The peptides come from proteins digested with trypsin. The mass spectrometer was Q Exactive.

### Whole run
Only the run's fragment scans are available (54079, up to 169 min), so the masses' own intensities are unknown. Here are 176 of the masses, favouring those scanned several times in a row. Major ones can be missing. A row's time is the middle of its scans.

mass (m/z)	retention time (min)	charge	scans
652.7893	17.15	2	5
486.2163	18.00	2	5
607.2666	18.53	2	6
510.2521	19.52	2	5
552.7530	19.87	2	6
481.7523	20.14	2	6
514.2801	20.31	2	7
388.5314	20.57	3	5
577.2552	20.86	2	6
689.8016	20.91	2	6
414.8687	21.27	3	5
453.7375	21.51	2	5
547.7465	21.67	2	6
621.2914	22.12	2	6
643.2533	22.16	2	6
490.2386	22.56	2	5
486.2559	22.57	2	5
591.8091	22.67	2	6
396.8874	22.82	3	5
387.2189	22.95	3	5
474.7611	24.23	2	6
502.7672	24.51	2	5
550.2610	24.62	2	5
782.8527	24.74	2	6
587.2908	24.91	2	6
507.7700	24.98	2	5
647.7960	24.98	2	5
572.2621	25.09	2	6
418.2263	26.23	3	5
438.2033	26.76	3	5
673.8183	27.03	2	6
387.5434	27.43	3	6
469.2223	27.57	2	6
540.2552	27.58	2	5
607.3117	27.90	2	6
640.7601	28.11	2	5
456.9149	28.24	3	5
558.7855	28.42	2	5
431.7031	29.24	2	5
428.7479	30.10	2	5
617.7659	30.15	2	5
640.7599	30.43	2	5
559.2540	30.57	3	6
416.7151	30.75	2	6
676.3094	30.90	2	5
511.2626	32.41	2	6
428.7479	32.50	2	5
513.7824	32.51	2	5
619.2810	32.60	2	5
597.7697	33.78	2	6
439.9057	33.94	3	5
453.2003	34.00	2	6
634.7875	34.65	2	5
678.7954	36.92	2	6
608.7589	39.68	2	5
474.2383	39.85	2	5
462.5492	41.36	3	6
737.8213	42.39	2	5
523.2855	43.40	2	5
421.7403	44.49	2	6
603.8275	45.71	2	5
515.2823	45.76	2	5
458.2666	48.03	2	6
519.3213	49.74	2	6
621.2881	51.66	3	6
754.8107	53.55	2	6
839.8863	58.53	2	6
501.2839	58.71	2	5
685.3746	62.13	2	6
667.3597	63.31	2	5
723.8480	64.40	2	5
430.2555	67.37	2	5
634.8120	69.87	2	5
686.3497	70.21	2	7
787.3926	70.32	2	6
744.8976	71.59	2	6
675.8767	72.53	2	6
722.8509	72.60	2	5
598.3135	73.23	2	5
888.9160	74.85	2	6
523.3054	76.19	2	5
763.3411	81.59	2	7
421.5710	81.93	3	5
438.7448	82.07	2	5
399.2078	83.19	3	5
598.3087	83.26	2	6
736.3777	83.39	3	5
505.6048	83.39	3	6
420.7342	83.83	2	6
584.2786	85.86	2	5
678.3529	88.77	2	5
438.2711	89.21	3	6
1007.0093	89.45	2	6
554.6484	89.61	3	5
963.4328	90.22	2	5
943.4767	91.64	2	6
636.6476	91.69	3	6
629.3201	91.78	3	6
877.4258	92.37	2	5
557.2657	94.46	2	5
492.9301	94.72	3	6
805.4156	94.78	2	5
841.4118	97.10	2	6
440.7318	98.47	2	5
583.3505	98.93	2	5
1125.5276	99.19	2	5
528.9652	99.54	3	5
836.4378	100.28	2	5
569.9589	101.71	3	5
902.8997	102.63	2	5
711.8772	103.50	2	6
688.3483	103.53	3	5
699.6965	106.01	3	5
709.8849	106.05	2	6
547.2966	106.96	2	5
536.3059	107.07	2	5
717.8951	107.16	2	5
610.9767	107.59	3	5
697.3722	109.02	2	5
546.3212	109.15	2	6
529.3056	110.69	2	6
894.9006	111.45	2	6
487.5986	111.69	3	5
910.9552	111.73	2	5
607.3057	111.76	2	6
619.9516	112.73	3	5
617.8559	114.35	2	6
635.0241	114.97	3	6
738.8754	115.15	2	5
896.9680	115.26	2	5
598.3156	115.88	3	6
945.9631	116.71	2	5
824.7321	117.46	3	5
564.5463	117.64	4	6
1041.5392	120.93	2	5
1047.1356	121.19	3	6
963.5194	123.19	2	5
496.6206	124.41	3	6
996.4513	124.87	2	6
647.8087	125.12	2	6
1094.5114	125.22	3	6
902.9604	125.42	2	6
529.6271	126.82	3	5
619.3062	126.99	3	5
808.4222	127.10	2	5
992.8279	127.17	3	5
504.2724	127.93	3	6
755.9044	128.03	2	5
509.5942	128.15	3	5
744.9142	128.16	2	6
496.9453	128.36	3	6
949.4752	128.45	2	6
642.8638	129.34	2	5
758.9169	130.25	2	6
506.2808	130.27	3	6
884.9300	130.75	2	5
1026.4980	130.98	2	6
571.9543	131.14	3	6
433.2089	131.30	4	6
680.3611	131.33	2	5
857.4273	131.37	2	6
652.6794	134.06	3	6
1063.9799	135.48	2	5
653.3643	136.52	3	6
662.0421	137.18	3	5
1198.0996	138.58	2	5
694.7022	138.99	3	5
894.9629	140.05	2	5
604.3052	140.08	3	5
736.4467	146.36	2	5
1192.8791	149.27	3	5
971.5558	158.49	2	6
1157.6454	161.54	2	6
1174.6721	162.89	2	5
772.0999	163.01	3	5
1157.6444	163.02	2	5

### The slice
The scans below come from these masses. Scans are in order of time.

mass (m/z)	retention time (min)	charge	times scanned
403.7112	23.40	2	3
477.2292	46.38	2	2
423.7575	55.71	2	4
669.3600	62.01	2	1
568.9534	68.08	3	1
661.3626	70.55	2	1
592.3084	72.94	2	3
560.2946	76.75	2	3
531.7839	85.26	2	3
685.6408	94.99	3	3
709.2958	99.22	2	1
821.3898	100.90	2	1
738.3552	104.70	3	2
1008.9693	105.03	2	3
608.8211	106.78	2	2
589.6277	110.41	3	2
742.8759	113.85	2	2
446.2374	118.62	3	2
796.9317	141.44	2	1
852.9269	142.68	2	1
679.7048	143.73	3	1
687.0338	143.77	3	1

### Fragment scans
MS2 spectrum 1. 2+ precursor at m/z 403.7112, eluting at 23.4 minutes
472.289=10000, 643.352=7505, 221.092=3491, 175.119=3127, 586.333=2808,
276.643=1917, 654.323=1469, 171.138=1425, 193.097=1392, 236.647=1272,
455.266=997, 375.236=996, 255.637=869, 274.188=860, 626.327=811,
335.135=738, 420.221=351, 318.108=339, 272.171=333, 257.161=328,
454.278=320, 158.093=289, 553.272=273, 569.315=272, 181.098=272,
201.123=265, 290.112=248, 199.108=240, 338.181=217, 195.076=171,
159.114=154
Candidate: YGNPTVR (confident, 99%)
Interpreted peaks: {"y4": 472.289, "y6": 643.352, "b2": 221.092, "y1": 175.119, "y5": 586.333, "a2": 193.097, "y4^2": 236.647, "y4-NH3": 455.266, "y3": 375.236, "y2": 274.188, "y6-NH3": 626.327, "b3": 335.135, "b3-NH3": 318.108, "y2-NH3": 257.161, "y4-H2O": 454.278, "y1-NH3": 158.093, "PT-H2O internal": 181.098, "TV internal": 201.123, "PT internal": 199.108}

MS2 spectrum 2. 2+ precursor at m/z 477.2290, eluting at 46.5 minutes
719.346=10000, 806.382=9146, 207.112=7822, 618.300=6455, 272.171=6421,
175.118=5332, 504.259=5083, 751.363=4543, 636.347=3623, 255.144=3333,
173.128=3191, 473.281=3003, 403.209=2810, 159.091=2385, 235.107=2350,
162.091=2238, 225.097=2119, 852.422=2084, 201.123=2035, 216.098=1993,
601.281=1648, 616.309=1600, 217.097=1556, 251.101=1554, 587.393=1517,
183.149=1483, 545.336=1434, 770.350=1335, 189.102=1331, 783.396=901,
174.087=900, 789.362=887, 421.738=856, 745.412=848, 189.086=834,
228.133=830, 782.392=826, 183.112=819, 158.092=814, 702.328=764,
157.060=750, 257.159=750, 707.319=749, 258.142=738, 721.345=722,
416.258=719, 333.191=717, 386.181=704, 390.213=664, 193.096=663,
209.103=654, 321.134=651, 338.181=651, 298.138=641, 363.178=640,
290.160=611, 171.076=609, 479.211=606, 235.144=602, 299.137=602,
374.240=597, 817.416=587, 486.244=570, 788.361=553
Candidate: FSTNTMPR (confident, 99%)
Interpreted peaks: {"y6": 719.346, "y7": 806.382, "a2": 207.112, "y5": 618.300, "y2": 272.171, "y1": 175.118, "y4": 504.259, "y2-NH3": 255.144, "y3": 403.209, "b2": 235.107, "TN internal": 216.098, "b2-H2O": 217.097, "ST internal": 189.086, "y1-NH3": 158.092, "y6-NH3": 702.328, "y3-NH3": 386.181, "ST-H2O internal": 171.076, "y4-H2O": 486.244}

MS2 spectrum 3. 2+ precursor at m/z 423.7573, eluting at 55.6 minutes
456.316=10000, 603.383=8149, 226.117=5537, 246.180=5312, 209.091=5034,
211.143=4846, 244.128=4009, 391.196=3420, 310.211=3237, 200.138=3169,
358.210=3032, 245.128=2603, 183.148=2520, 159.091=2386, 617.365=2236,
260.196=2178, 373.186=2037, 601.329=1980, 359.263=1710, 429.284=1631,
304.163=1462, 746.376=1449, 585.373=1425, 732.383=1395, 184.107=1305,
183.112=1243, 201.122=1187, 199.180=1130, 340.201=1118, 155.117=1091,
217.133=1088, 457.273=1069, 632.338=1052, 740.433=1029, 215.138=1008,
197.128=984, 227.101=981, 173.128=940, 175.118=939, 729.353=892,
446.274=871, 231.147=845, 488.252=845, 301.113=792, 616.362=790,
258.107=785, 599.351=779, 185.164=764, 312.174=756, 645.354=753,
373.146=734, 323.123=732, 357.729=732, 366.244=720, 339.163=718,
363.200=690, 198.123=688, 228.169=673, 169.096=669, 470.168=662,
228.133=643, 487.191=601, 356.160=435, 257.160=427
Candidate: DKFPLVK (probable, 95%)
Interpreted peaks: {"y4": 456.316, "y5": 603.383, "b2-H2O": 226.117, "y2": 246.180, "PL internal": 211.143, "b2": 244.128, "b3": 391.196, "PLV internal": 310.211, "FPL internal": 358.210, "FP internal": 245.128, "PL-CO internal": 183.148, "b3-H2O": 373.186, "b5": 601.329, "y3": 359.263, "FP-CO internal": 217.133, "b2-NH3": 227.101, "b4": 488.252, "y6-NH3^2": 357.729, "y6^2": 366.244, "a3": 363.200, "y2-H2O": 228.169}

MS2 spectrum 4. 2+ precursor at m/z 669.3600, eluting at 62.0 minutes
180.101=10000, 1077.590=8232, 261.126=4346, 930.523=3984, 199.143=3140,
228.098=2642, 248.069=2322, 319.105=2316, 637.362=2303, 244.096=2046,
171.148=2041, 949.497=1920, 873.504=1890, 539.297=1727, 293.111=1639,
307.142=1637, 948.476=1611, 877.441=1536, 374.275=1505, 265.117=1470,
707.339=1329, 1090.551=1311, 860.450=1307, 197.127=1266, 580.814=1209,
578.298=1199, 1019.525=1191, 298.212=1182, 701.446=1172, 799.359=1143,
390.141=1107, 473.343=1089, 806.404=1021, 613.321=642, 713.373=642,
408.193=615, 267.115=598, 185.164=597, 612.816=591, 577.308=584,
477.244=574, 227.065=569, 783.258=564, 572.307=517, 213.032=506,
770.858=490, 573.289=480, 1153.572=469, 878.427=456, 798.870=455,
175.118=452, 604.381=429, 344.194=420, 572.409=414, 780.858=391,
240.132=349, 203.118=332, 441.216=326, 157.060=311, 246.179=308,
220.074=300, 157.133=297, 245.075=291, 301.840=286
Candidate: IM(+15.99)FGGDEVLK(+14.02)AK (likely, 80%); else IM(+15.99)FGGDEVLKAK(+14.02) (unlikely, 5%); else something else (unlikely, 15%)
The doubt is over which residue is modified.
Interpreted peaks for the leading candidate: {"y10": 1077.590, "b2": 261.126, "y9": 930.523, "p-CH4SO^2": 637.362, "y8": 873.504, "y10^2": 539.297, "b2-CH4SO": 197.127, "y11-CH4SO^2": 580.814, "y6": 701.446, "y4": 473.343, "y11^2+i": 613.321, "b3": 408.193, "y11^2": 612.816, "b3-CH4SO": 344.194, "y5": 572.409}

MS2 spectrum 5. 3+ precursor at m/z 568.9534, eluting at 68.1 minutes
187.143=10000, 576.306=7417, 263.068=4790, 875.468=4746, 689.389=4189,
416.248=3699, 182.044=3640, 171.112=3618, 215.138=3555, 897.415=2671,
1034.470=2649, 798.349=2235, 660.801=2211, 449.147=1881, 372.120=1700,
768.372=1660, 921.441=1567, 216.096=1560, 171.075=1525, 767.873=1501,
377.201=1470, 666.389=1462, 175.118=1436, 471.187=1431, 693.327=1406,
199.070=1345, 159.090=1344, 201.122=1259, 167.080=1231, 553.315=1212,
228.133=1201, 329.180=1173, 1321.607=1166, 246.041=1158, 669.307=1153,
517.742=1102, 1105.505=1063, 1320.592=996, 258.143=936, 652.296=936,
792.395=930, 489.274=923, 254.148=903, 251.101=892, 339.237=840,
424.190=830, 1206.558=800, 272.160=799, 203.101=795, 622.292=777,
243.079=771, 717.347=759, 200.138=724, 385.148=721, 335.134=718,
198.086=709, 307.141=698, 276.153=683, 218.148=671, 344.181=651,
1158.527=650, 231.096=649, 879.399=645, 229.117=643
Candidate: no peptide assigned

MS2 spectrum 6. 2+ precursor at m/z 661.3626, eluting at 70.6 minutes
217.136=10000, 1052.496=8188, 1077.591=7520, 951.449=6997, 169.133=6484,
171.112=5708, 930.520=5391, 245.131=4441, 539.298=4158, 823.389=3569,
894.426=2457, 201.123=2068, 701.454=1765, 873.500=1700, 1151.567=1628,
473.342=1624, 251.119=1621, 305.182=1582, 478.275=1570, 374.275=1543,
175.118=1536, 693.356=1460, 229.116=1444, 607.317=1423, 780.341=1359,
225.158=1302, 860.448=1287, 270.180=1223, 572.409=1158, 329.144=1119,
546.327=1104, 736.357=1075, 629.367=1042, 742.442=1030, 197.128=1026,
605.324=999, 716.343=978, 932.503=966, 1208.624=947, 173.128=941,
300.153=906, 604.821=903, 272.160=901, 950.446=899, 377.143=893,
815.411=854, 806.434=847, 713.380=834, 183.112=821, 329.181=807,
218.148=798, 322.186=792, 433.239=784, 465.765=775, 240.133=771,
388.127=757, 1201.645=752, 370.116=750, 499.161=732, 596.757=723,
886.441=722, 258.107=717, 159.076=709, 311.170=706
Candidate: IMFGGDEVLK(+14.02)AK (probable, 85%); else something else (unlikely, 15%)
Interpreted peaks: {"a2": 217.136, "y10": 1077.591, "y9": 930.520, "b2": 245.131, "y10^2": 539.298, "y2-NH3": 201.123, "y6": 701.454, "y8": 873.500, "y4": 473.342, "y5": 572.409, "y11^2+i": 605.324, "y11": 1208.624, "y11^2": 604.821, "FGGD internal": 377.143, "y2": 218.148, "y9^2": 465.765}

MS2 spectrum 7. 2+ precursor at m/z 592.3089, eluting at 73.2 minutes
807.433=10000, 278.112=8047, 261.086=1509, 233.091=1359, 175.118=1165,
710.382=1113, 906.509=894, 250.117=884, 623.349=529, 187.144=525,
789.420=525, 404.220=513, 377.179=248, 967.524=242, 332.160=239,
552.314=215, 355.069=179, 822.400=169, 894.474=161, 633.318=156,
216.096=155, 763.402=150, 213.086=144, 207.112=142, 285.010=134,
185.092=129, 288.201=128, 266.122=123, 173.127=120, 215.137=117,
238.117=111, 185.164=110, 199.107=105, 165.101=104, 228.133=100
Candidate: YNVPTASYIR (confident, 98%)
Interpreted peaks: {"y7": 807.433, "b2": 278.112, "b2-NH3": 261.086, "y1": 175.118, "y6": 710.382, "y8": 906.509, "a2": 250.117, "y7-H2O": 789.420, "y7^2": 404.220, "b3": 377.179, "PTASYI internal": 633.318, "y2": 288.201, "PT internal": 199.107}

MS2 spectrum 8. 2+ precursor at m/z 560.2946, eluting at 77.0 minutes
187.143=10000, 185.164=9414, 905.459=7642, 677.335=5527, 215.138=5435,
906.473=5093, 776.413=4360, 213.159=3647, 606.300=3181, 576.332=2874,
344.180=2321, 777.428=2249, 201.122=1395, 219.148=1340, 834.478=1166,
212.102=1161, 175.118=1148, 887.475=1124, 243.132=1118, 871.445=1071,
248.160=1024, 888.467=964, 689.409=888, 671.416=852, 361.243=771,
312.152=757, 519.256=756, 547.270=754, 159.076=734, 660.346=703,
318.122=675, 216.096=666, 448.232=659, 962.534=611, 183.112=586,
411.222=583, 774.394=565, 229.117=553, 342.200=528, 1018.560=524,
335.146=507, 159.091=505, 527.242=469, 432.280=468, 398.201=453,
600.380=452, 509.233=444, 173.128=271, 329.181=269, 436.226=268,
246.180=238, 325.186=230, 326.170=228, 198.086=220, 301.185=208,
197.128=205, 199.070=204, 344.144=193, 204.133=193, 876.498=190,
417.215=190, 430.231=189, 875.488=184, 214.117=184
Candidate: TLEVASALC(+57.02)R (confident, 99%)
Interpreted peaks: {"a2": 187.143, "y6": 677.335, "b2": 215.138, "y5": 606.300, "b3": 344.180, "EV-CO internal": 201.122, "y1": 175.118, "LE internal": 243.132, "AS internal": 159.076, "y2-NH3": 318.122, "y3": 448.232, "EV internal": 229.117, "LEV internal": 342.200, "y2": 335.146, "VASA internal": 329.181, "b3-H2O": 326.170, "b2-H2O": 197.128}

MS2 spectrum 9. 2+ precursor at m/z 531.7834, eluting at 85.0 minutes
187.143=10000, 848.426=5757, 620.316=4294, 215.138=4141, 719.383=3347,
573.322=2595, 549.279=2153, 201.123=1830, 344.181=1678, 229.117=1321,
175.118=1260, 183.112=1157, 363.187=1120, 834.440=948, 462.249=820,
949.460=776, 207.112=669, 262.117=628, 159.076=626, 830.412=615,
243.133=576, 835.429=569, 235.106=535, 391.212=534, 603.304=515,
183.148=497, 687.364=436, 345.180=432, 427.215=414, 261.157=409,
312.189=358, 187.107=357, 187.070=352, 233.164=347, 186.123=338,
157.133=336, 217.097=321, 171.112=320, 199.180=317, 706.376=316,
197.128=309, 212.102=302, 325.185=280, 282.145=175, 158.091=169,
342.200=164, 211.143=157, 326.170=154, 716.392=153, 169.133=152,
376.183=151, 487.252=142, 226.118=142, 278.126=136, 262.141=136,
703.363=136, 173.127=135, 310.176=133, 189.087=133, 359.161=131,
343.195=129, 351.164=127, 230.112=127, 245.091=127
Relative to scan 8, this peptide measures about 57.02 Da lighter. Recurring here: scan 8's b2, b3 and y1. Moved by the same mass: scan 8's y2 to 278.126, y3 to 391.212, y5 to 549.279, y6 to 620.316.
Candidate: TLEVASALCR (confident, 99%)
Interpreted peaks: {"a2": 187.143, "y8": 848.426, "y6": 620.316, "b2": 215.138, "y7": 719.383, "y5": 549.279, "EV-CO internal": 201.123, "b3": 344.181, "EV internal": 229.117, "y1": 175.118, "y4": 462.249, "AS internal": 159.076, "y8-H2O": 830.412, "LE internal": 243.133, "y3": 391.212, "VA internal": 171.112, "b2-H2O": 197.128, "ASA-H2O internal": 212.102, "y1-NH3": 158.091, "LEV internal": 342.200, "b3-H2O": 326.170, "y2": 278.126, "ASAL internal": 343.195, "ASA internal": 230.112}

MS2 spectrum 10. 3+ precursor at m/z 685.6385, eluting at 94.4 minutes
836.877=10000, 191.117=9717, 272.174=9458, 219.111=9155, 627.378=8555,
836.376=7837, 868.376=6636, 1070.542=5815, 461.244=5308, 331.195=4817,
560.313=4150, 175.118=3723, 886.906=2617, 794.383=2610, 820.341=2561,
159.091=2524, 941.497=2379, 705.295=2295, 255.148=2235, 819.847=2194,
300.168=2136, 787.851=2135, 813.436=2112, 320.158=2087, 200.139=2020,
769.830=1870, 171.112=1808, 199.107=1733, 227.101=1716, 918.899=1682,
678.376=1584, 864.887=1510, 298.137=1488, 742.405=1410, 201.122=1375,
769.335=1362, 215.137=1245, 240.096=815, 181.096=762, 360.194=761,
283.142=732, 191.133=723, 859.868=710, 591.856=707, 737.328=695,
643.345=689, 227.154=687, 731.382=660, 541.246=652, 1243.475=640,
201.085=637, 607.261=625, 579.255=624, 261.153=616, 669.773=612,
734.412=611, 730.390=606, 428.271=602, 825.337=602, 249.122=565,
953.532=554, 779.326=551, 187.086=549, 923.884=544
Candidate: AFTPTQAEETYSM(+15.99)VTANR + a sodium ion in place of a proton (+21.982 Da) (site open) (probable, 90%)
Interpreted peaks: {"a2": 191.117, "b2": 219.111, "b8": 868.376, "y4": 461.244, "y5": 560.313, "y1": 175.118, "y16-CH4SO^2": 886.906, "y7": 794.383, "y14^2+i": 820.341, "y12^2": 705.295, "y14^2": 819.847, "y14-CH4SO^2": 787.851, "b3": 320.158, "y13^2+i": 769.830, "y16^2": 918.899, "y13^2": 769.335, "y3": 360.194, "y15-NH3^2": 859.868, "y13-CH4SO^2": 737.328, "y6-CH4SO": 643.345, "y15^3": 579.255, "y11^2": 669.773}

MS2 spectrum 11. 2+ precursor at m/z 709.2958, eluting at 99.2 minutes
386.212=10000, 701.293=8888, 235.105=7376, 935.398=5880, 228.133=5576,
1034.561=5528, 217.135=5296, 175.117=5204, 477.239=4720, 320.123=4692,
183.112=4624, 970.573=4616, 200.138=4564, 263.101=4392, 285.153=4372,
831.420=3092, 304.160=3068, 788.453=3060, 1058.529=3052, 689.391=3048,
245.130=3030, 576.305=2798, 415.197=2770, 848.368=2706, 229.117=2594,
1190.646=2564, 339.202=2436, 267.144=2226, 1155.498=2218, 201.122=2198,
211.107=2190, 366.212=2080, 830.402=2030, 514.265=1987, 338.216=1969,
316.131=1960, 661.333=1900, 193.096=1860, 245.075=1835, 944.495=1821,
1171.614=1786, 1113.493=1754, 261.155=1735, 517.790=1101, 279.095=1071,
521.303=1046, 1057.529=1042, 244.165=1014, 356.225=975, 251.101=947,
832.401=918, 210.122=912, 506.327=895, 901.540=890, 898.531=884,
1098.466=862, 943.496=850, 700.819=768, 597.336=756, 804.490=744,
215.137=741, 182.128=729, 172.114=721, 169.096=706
Candidate: DFGYSFPCDGPGR (confident, 99%)
Interpreted peaks: {"y4": 386.212, "y7": 701.293, "a2": 235.105, "y9": 935.398, "y1": 175.117, "b3": 320.123, "b2": 263.101, "y8": 848.368, "y11": 1155.498, "y10": 1098.466}

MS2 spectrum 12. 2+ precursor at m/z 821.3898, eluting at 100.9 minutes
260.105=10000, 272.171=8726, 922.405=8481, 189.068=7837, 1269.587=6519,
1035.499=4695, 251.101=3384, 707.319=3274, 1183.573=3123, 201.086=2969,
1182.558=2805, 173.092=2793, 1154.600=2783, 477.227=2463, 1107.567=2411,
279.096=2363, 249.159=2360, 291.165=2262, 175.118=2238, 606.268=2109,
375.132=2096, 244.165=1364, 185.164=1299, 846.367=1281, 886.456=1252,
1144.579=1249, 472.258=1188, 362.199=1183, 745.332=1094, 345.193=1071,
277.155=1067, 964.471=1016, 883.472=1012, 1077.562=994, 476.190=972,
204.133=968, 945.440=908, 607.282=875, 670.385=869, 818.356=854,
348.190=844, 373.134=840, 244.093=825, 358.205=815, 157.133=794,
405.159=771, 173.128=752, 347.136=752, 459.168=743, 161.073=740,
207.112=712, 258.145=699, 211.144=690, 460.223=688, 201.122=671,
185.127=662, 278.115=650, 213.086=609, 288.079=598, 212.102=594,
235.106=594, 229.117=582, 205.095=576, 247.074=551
Candidate: no peptide assigned

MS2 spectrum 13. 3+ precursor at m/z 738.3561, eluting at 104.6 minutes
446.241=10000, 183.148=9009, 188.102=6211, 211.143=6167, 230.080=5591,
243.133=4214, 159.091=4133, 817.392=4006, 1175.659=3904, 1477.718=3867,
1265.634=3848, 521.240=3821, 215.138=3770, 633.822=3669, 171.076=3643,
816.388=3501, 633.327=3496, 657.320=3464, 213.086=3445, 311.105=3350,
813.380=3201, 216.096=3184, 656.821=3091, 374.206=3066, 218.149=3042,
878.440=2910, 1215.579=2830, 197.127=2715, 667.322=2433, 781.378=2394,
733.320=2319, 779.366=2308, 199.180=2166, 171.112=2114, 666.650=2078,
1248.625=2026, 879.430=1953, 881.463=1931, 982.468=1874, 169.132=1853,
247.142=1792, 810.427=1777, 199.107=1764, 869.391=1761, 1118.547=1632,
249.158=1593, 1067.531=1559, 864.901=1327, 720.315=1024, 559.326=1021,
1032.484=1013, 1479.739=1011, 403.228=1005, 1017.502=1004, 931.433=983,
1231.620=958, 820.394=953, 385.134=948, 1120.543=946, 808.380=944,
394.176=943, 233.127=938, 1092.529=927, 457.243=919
Candidate: N(+0.98)VPIYM(+15.99)PDPTWANHLPMAK isolated at M+1 (probable, 85%); else something else (unlikely, 15%)
Interpreted peaks: {"y4": 446.241, "W immonium": 159.091, "y13": 1477.718, "y11": 1265.634, "PIYM(+15.99) internal": 521.240, "y11^2": 633.327, "PIY internal": 374.206, "y2": 218.149, "PIYM(+15.99)PD internal": 733.320, "y11-NH3": 1248.625, "y8": 881.463, "y7": 810.427, "y5": 559.326}

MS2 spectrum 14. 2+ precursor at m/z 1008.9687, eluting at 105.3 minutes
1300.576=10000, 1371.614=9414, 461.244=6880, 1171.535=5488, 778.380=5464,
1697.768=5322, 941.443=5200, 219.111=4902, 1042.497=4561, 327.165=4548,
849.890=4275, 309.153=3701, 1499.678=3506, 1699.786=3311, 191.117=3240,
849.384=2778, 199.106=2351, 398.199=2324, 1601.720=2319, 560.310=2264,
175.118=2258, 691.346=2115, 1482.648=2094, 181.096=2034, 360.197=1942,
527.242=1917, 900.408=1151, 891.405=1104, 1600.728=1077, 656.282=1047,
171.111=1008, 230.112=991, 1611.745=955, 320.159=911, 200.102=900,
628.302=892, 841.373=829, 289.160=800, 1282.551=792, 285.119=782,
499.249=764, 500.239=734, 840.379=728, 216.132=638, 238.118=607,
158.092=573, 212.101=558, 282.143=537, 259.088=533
Relative to scan 10, the neutral mass is about 37.97 Da lighter. Shared peaks include that scan's b2, b3, y1, y3, y4 and y5.
Candidate: AFTPTQAEETYSMVTANR (confident, 99%)
Interpreted peaks: {"y11": 1300.576, "y12": 1371.614, "y4": 461.244, "y10": 1171.535, "y7": 778.380, "y15": 1697.768, "y8": 941.443, "b2": 219.111, "y9": 1042.497, "PTQ internal": 327.165, "y15^2+i": 849.890, "PTQ-H2O internal": 309.153, "y13": 1499.678, "a2": 191.117, "y15^2": 849.384, "TP internal": 199.106, "PTQA internal": 398.199, "y5": 560.310, "y1": 175.118, "y6": 691.346, "y13-NH3": 1482.648, "TP-H2O internal": 181.096, "y3": 360.197, "PTQAE internal": 527.242, "y16-NH3^2": 891.405, "y14": 1600.728, "PTQAEE internal": 656.282, "TP-CO internal": 171.111, "TQ internal": 230.112, "b3": 320.159, "QA internal": 200.102, "b6-H2O": 628.302, "y2": 289.160, "y11-H2O": 1282.551, "y15-H2O^2": 840.379, "y1-NH3": 158.092, "TQ-H2O internal": 212.101, "EE internal": 259.088}

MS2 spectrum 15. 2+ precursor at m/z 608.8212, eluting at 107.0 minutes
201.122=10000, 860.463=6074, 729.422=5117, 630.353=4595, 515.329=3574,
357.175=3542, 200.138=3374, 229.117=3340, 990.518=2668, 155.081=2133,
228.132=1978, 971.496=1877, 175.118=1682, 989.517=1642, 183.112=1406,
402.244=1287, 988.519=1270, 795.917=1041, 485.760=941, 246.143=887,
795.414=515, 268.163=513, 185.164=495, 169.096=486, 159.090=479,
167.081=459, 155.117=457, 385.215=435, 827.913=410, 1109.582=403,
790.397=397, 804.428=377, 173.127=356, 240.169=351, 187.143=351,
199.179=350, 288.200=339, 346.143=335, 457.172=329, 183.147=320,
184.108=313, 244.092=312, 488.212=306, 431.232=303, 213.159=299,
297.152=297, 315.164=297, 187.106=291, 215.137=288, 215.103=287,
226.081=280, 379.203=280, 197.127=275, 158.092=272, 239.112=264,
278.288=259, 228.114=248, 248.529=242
Candidate: DLQMVDINLR (confident, 99%)
Interpreted peaks: {"a2": 201.122, "y7": 860.463, "y6": 729.422, "y5": 630.353, "y4": 515.329, "b3": 357.175, "IN-CO internal": 200.138, "b2": 229.117, "IN internal": 228.132, "y8-NH3": 971.496, "y1": 175.118, "y3": 402.244, "y8": 988.519, "y8-H2O^2": 485.760, "y3-NH3": 385.215, "y2": 288.200, "MVD internal": 346.143, "b4": 488.212, "VD-CO internal": 187.106, "VD internal": 215.103, "y1-NH3": 158.092}

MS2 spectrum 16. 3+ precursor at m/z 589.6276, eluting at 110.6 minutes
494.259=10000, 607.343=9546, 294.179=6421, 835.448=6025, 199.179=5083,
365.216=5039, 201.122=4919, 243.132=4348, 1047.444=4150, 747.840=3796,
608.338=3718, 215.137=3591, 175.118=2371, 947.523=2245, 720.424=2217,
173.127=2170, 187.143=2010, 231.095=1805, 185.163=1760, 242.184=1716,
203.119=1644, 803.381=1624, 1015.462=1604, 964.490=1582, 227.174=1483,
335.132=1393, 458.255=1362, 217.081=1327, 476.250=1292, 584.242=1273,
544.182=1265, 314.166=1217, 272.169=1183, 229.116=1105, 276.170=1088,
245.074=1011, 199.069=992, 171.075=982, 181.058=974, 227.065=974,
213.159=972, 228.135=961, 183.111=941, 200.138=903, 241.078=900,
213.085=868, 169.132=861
Candidate: no confident match

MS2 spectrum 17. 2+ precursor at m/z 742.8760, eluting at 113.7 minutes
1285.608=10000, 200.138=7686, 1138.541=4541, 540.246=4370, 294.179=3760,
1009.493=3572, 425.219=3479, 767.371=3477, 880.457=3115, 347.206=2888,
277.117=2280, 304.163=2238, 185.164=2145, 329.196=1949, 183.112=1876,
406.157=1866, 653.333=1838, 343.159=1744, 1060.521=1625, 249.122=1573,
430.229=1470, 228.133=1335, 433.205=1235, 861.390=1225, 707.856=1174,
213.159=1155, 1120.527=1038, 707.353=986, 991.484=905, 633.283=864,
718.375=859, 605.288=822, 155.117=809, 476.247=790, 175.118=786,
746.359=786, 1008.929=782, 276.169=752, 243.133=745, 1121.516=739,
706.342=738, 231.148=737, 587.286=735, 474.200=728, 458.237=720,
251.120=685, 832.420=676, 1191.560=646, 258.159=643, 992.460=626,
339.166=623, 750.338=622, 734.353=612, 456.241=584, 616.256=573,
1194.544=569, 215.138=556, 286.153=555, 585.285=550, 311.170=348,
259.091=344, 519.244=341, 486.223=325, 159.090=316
Candidate: AKFEELNMDLFK (confident, 99%)
Interpreted peaks: {"y10": 1285.608, "b2": 200.138, "y9": 1138.541, "y2": 294.179, "y8": 1009.493, "y6": 767.371, "y7": 880.457, "b3": 347.206, "FE internal": 277.117, "b3-H2O": 329.196, "b2-NH3": 183.112, "FEE internal": 406.157, "y5": 653.333, "FE-CO internal": 249.122, "LN internal": 228.133, "y11^2+i": 707.856, "y9-H2O": 1120.527, "y11^2": 707.353, "y8-H2O": 991.484, "b6": 718.375, "b5": 605.288, "b4": 476.247, "y2-H2O": 276.169, "EL internal": 243.133, "y9-NH3": 1121.516, "b5-H2O": 587.286, "LNMD internal": 474.200, "b4-H2O": 458.237, "b7": 832.420, "b10": 1191.560, "y8-NH3": 992.460, "y6-NH3": 750.338, "p-NH3^2": 734.353, "EL-CO internal": 215.138, "EE internal": 259.091, "FEEL internal": 519.244}

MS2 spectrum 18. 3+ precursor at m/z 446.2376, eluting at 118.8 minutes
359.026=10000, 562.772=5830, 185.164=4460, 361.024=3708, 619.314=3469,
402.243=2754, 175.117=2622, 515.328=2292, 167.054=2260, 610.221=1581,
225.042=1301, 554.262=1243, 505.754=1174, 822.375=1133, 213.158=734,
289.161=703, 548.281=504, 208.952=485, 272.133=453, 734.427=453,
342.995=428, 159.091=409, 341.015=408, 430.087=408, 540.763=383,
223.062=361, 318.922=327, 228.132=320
Candidate: VINTWADIINR and a sodium ion in place of a proton (+21.982 Da), position not fixed by the fragments (possible, 45%); else VINTWADILNR, carrying a sodium ion in place of a proton (+21.982 Da) at an undetermined site (possible, 45%)
Leucine and isoleucine cannot be told apart here.
Interpreted peaks for the leading candidate: {"y9^2": 562.772, "a2": 185.164, "y10^2": 619.314, "y3": 402.243, "y1": 175.117, "y4": 515.328, "y9-NH3^2": 554.262, "y8^2": 505.754, "b7": 822.375, "b2": 213.158, "y2": 289.161, "y2-NH3": 272.133, "W immonium": 159.091, "IN internal": 228.132}

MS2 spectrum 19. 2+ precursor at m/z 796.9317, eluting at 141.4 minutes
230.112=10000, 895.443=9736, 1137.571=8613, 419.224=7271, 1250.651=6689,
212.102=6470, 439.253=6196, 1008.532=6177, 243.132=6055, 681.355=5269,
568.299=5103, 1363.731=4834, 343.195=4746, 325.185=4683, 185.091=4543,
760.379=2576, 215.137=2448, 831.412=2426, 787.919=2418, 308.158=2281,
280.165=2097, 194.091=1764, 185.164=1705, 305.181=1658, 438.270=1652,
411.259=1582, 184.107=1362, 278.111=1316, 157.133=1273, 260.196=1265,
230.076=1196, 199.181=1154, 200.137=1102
Candidate: QTLLELVDYVNSAK (confident, 99%)
Interpreted peaks: {"b2": 230.112, "y8": 895.443, "y10": 1137.571, "y4": 419.224, "y11": 1250.651, "b2-H2O": 212.102, "b4-NH3": 439.253, "y9": 1008.532, "LE internal": 243.132, "y6": 681.355, "b5-NH3": 568.299, "y12": 1363.731, "b3": 343.195, "b3-H2O": 325.185, "TL internal": 215.137, "p-H2O^2": 787.919, "y3": 305.181, "b4-H2O": 438.270, "y2-H2O": 200.137}

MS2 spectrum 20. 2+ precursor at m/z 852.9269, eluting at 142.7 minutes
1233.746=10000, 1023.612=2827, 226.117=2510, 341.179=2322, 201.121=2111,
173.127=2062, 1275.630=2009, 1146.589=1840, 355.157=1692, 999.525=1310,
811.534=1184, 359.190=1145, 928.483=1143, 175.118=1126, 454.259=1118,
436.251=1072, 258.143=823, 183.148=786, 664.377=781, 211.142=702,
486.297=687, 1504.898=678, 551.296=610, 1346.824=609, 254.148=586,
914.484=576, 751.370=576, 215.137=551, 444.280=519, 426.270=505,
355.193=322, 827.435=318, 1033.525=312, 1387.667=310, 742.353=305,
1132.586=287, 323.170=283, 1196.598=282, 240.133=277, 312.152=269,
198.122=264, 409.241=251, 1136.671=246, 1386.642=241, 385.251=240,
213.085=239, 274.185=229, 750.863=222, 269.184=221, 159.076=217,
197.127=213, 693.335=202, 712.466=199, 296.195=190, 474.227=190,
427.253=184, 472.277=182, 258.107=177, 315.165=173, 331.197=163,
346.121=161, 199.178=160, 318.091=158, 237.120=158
Candidate: GFPQEFATYLNYVR (probable, 90%)
Interpreted peaks: {"y10": 1275.630, "y9": 1146.589, "y8": 999.525, "y7": 928.483, "y1": 175.118, "y5": 664.377, "y4": 551.296, "y6": 827.435, "y12-NH3^2": 742.353, "y11-NH3": 1386.642, "y2": 274.185, "y12^2": 750.863, "y11-H2O^2": 693.335}

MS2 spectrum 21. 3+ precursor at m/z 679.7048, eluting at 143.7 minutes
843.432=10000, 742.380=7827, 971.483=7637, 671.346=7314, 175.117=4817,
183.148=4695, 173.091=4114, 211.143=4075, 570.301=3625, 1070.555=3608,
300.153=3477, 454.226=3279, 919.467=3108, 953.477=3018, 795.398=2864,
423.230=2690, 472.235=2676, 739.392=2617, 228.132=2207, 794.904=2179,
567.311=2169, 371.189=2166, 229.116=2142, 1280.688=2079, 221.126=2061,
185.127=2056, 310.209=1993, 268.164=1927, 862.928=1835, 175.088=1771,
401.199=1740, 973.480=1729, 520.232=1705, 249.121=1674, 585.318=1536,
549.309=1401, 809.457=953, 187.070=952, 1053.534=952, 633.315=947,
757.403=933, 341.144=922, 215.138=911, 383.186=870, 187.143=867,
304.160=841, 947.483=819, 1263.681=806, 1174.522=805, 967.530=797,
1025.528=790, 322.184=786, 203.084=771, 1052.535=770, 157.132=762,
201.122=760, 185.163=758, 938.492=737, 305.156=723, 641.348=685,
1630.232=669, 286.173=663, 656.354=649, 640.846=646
Candidate: ATLDALATPIVQTATFTFR (confident, 99%)
Interpreted peaks: {"y7": 843.432, "y6": 742.380, "y8": 971.483, "y5": 671.346, "y1": 175.117, "PI-CO internal": 183.148, "b2": 173.091, "PI internal": 211.143, "y4": 570.301, "y9": 1070.555, "LDA internal": 300.153, "b5-H2O": 454.226, "y8-H2O": 953.477, "y3": 423.230, "b5": 472.235, "b8-H2O": 739.392, "VQ internal": 228.132, "b6-H2O": 567.311, "DALA internal": 371.189, "LD internal": 229.116, "y11": 1280.688, "TF-CO internal": 221.126, "AL internal": 185.127, "PIV internal": 310.209, "b3-H2O": 268.164, "b4": 401.199, "TF internal": 249.121, "b6": 585.318, "DA internal": 187.070, "y9-NH3": 1053.534, "b8": 757.403, "TL internal": 215.138, "b4-H2O": 383.186, "TL-CO internal": 187.143, "b10": 967.530, "y2": 322.184, "y9-H2O": 1052.535, "AL-CO internal": 157.132, "LD-CO internal": 201.122, "y2-NH3": 305.156, "y11^2+i": 641.348, "b3": 286.173, "b7": 656.354, "y11^2": 640.846}

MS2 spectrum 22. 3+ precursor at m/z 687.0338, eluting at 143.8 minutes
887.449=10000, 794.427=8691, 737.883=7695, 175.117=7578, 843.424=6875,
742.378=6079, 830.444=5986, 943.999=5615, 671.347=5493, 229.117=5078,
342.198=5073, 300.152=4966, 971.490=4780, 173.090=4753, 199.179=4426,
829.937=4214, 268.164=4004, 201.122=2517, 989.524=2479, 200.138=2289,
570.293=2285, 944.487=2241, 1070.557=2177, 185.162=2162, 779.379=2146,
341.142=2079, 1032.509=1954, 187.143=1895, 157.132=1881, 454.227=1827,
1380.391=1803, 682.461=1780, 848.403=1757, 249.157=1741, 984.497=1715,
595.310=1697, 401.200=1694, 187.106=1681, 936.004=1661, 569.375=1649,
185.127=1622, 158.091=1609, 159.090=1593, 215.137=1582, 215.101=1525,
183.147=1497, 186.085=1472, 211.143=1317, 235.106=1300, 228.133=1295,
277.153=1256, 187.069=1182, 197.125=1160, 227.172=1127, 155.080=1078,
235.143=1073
Candidate: unassigned

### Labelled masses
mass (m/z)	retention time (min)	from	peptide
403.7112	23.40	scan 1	YGNPTVR
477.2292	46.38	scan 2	FSTNTMPR
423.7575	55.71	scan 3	DKFPLVK
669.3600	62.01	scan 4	IM(+15.99)FGGDEVLK(+14.02)AK (site uncertain)
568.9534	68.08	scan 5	unknown
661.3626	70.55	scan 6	IMFGGDEVLK(+14.02)AK
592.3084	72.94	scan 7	YNVPTASYIR
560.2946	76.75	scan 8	TLEVASALC(+57.02)R
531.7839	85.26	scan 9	TLEVASALCR
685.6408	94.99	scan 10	AFTPTQAEETYSM(+15.99)VTANR + a sodium ion in place of a proton (+21.982 Da) (site open)
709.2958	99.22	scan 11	DFGYSFPCDGPGR
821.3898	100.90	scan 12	unknown
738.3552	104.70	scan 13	N(+0.98)VPIYM(+15.99)PDPTWANHLPMAK isolated at M+1
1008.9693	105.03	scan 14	AFTPTQAEETYSMVTANR
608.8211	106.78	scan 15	DLQMVDINLR
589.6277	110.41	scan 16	unknown
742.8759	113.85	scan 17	AKFEELNMDLFK
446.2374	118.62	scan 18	VINTWADIINR, carrying a sodium ion in place of a proton (+21.982 Da) at an undetermined site (I or L uncertain)
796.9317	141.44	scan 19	QTLLELVDYVNSAK
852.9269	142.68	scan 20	GFPQEFATYLNYVR
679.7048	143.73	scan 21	ATLDALATPIVQTATFTFR
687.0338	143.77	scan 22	unknown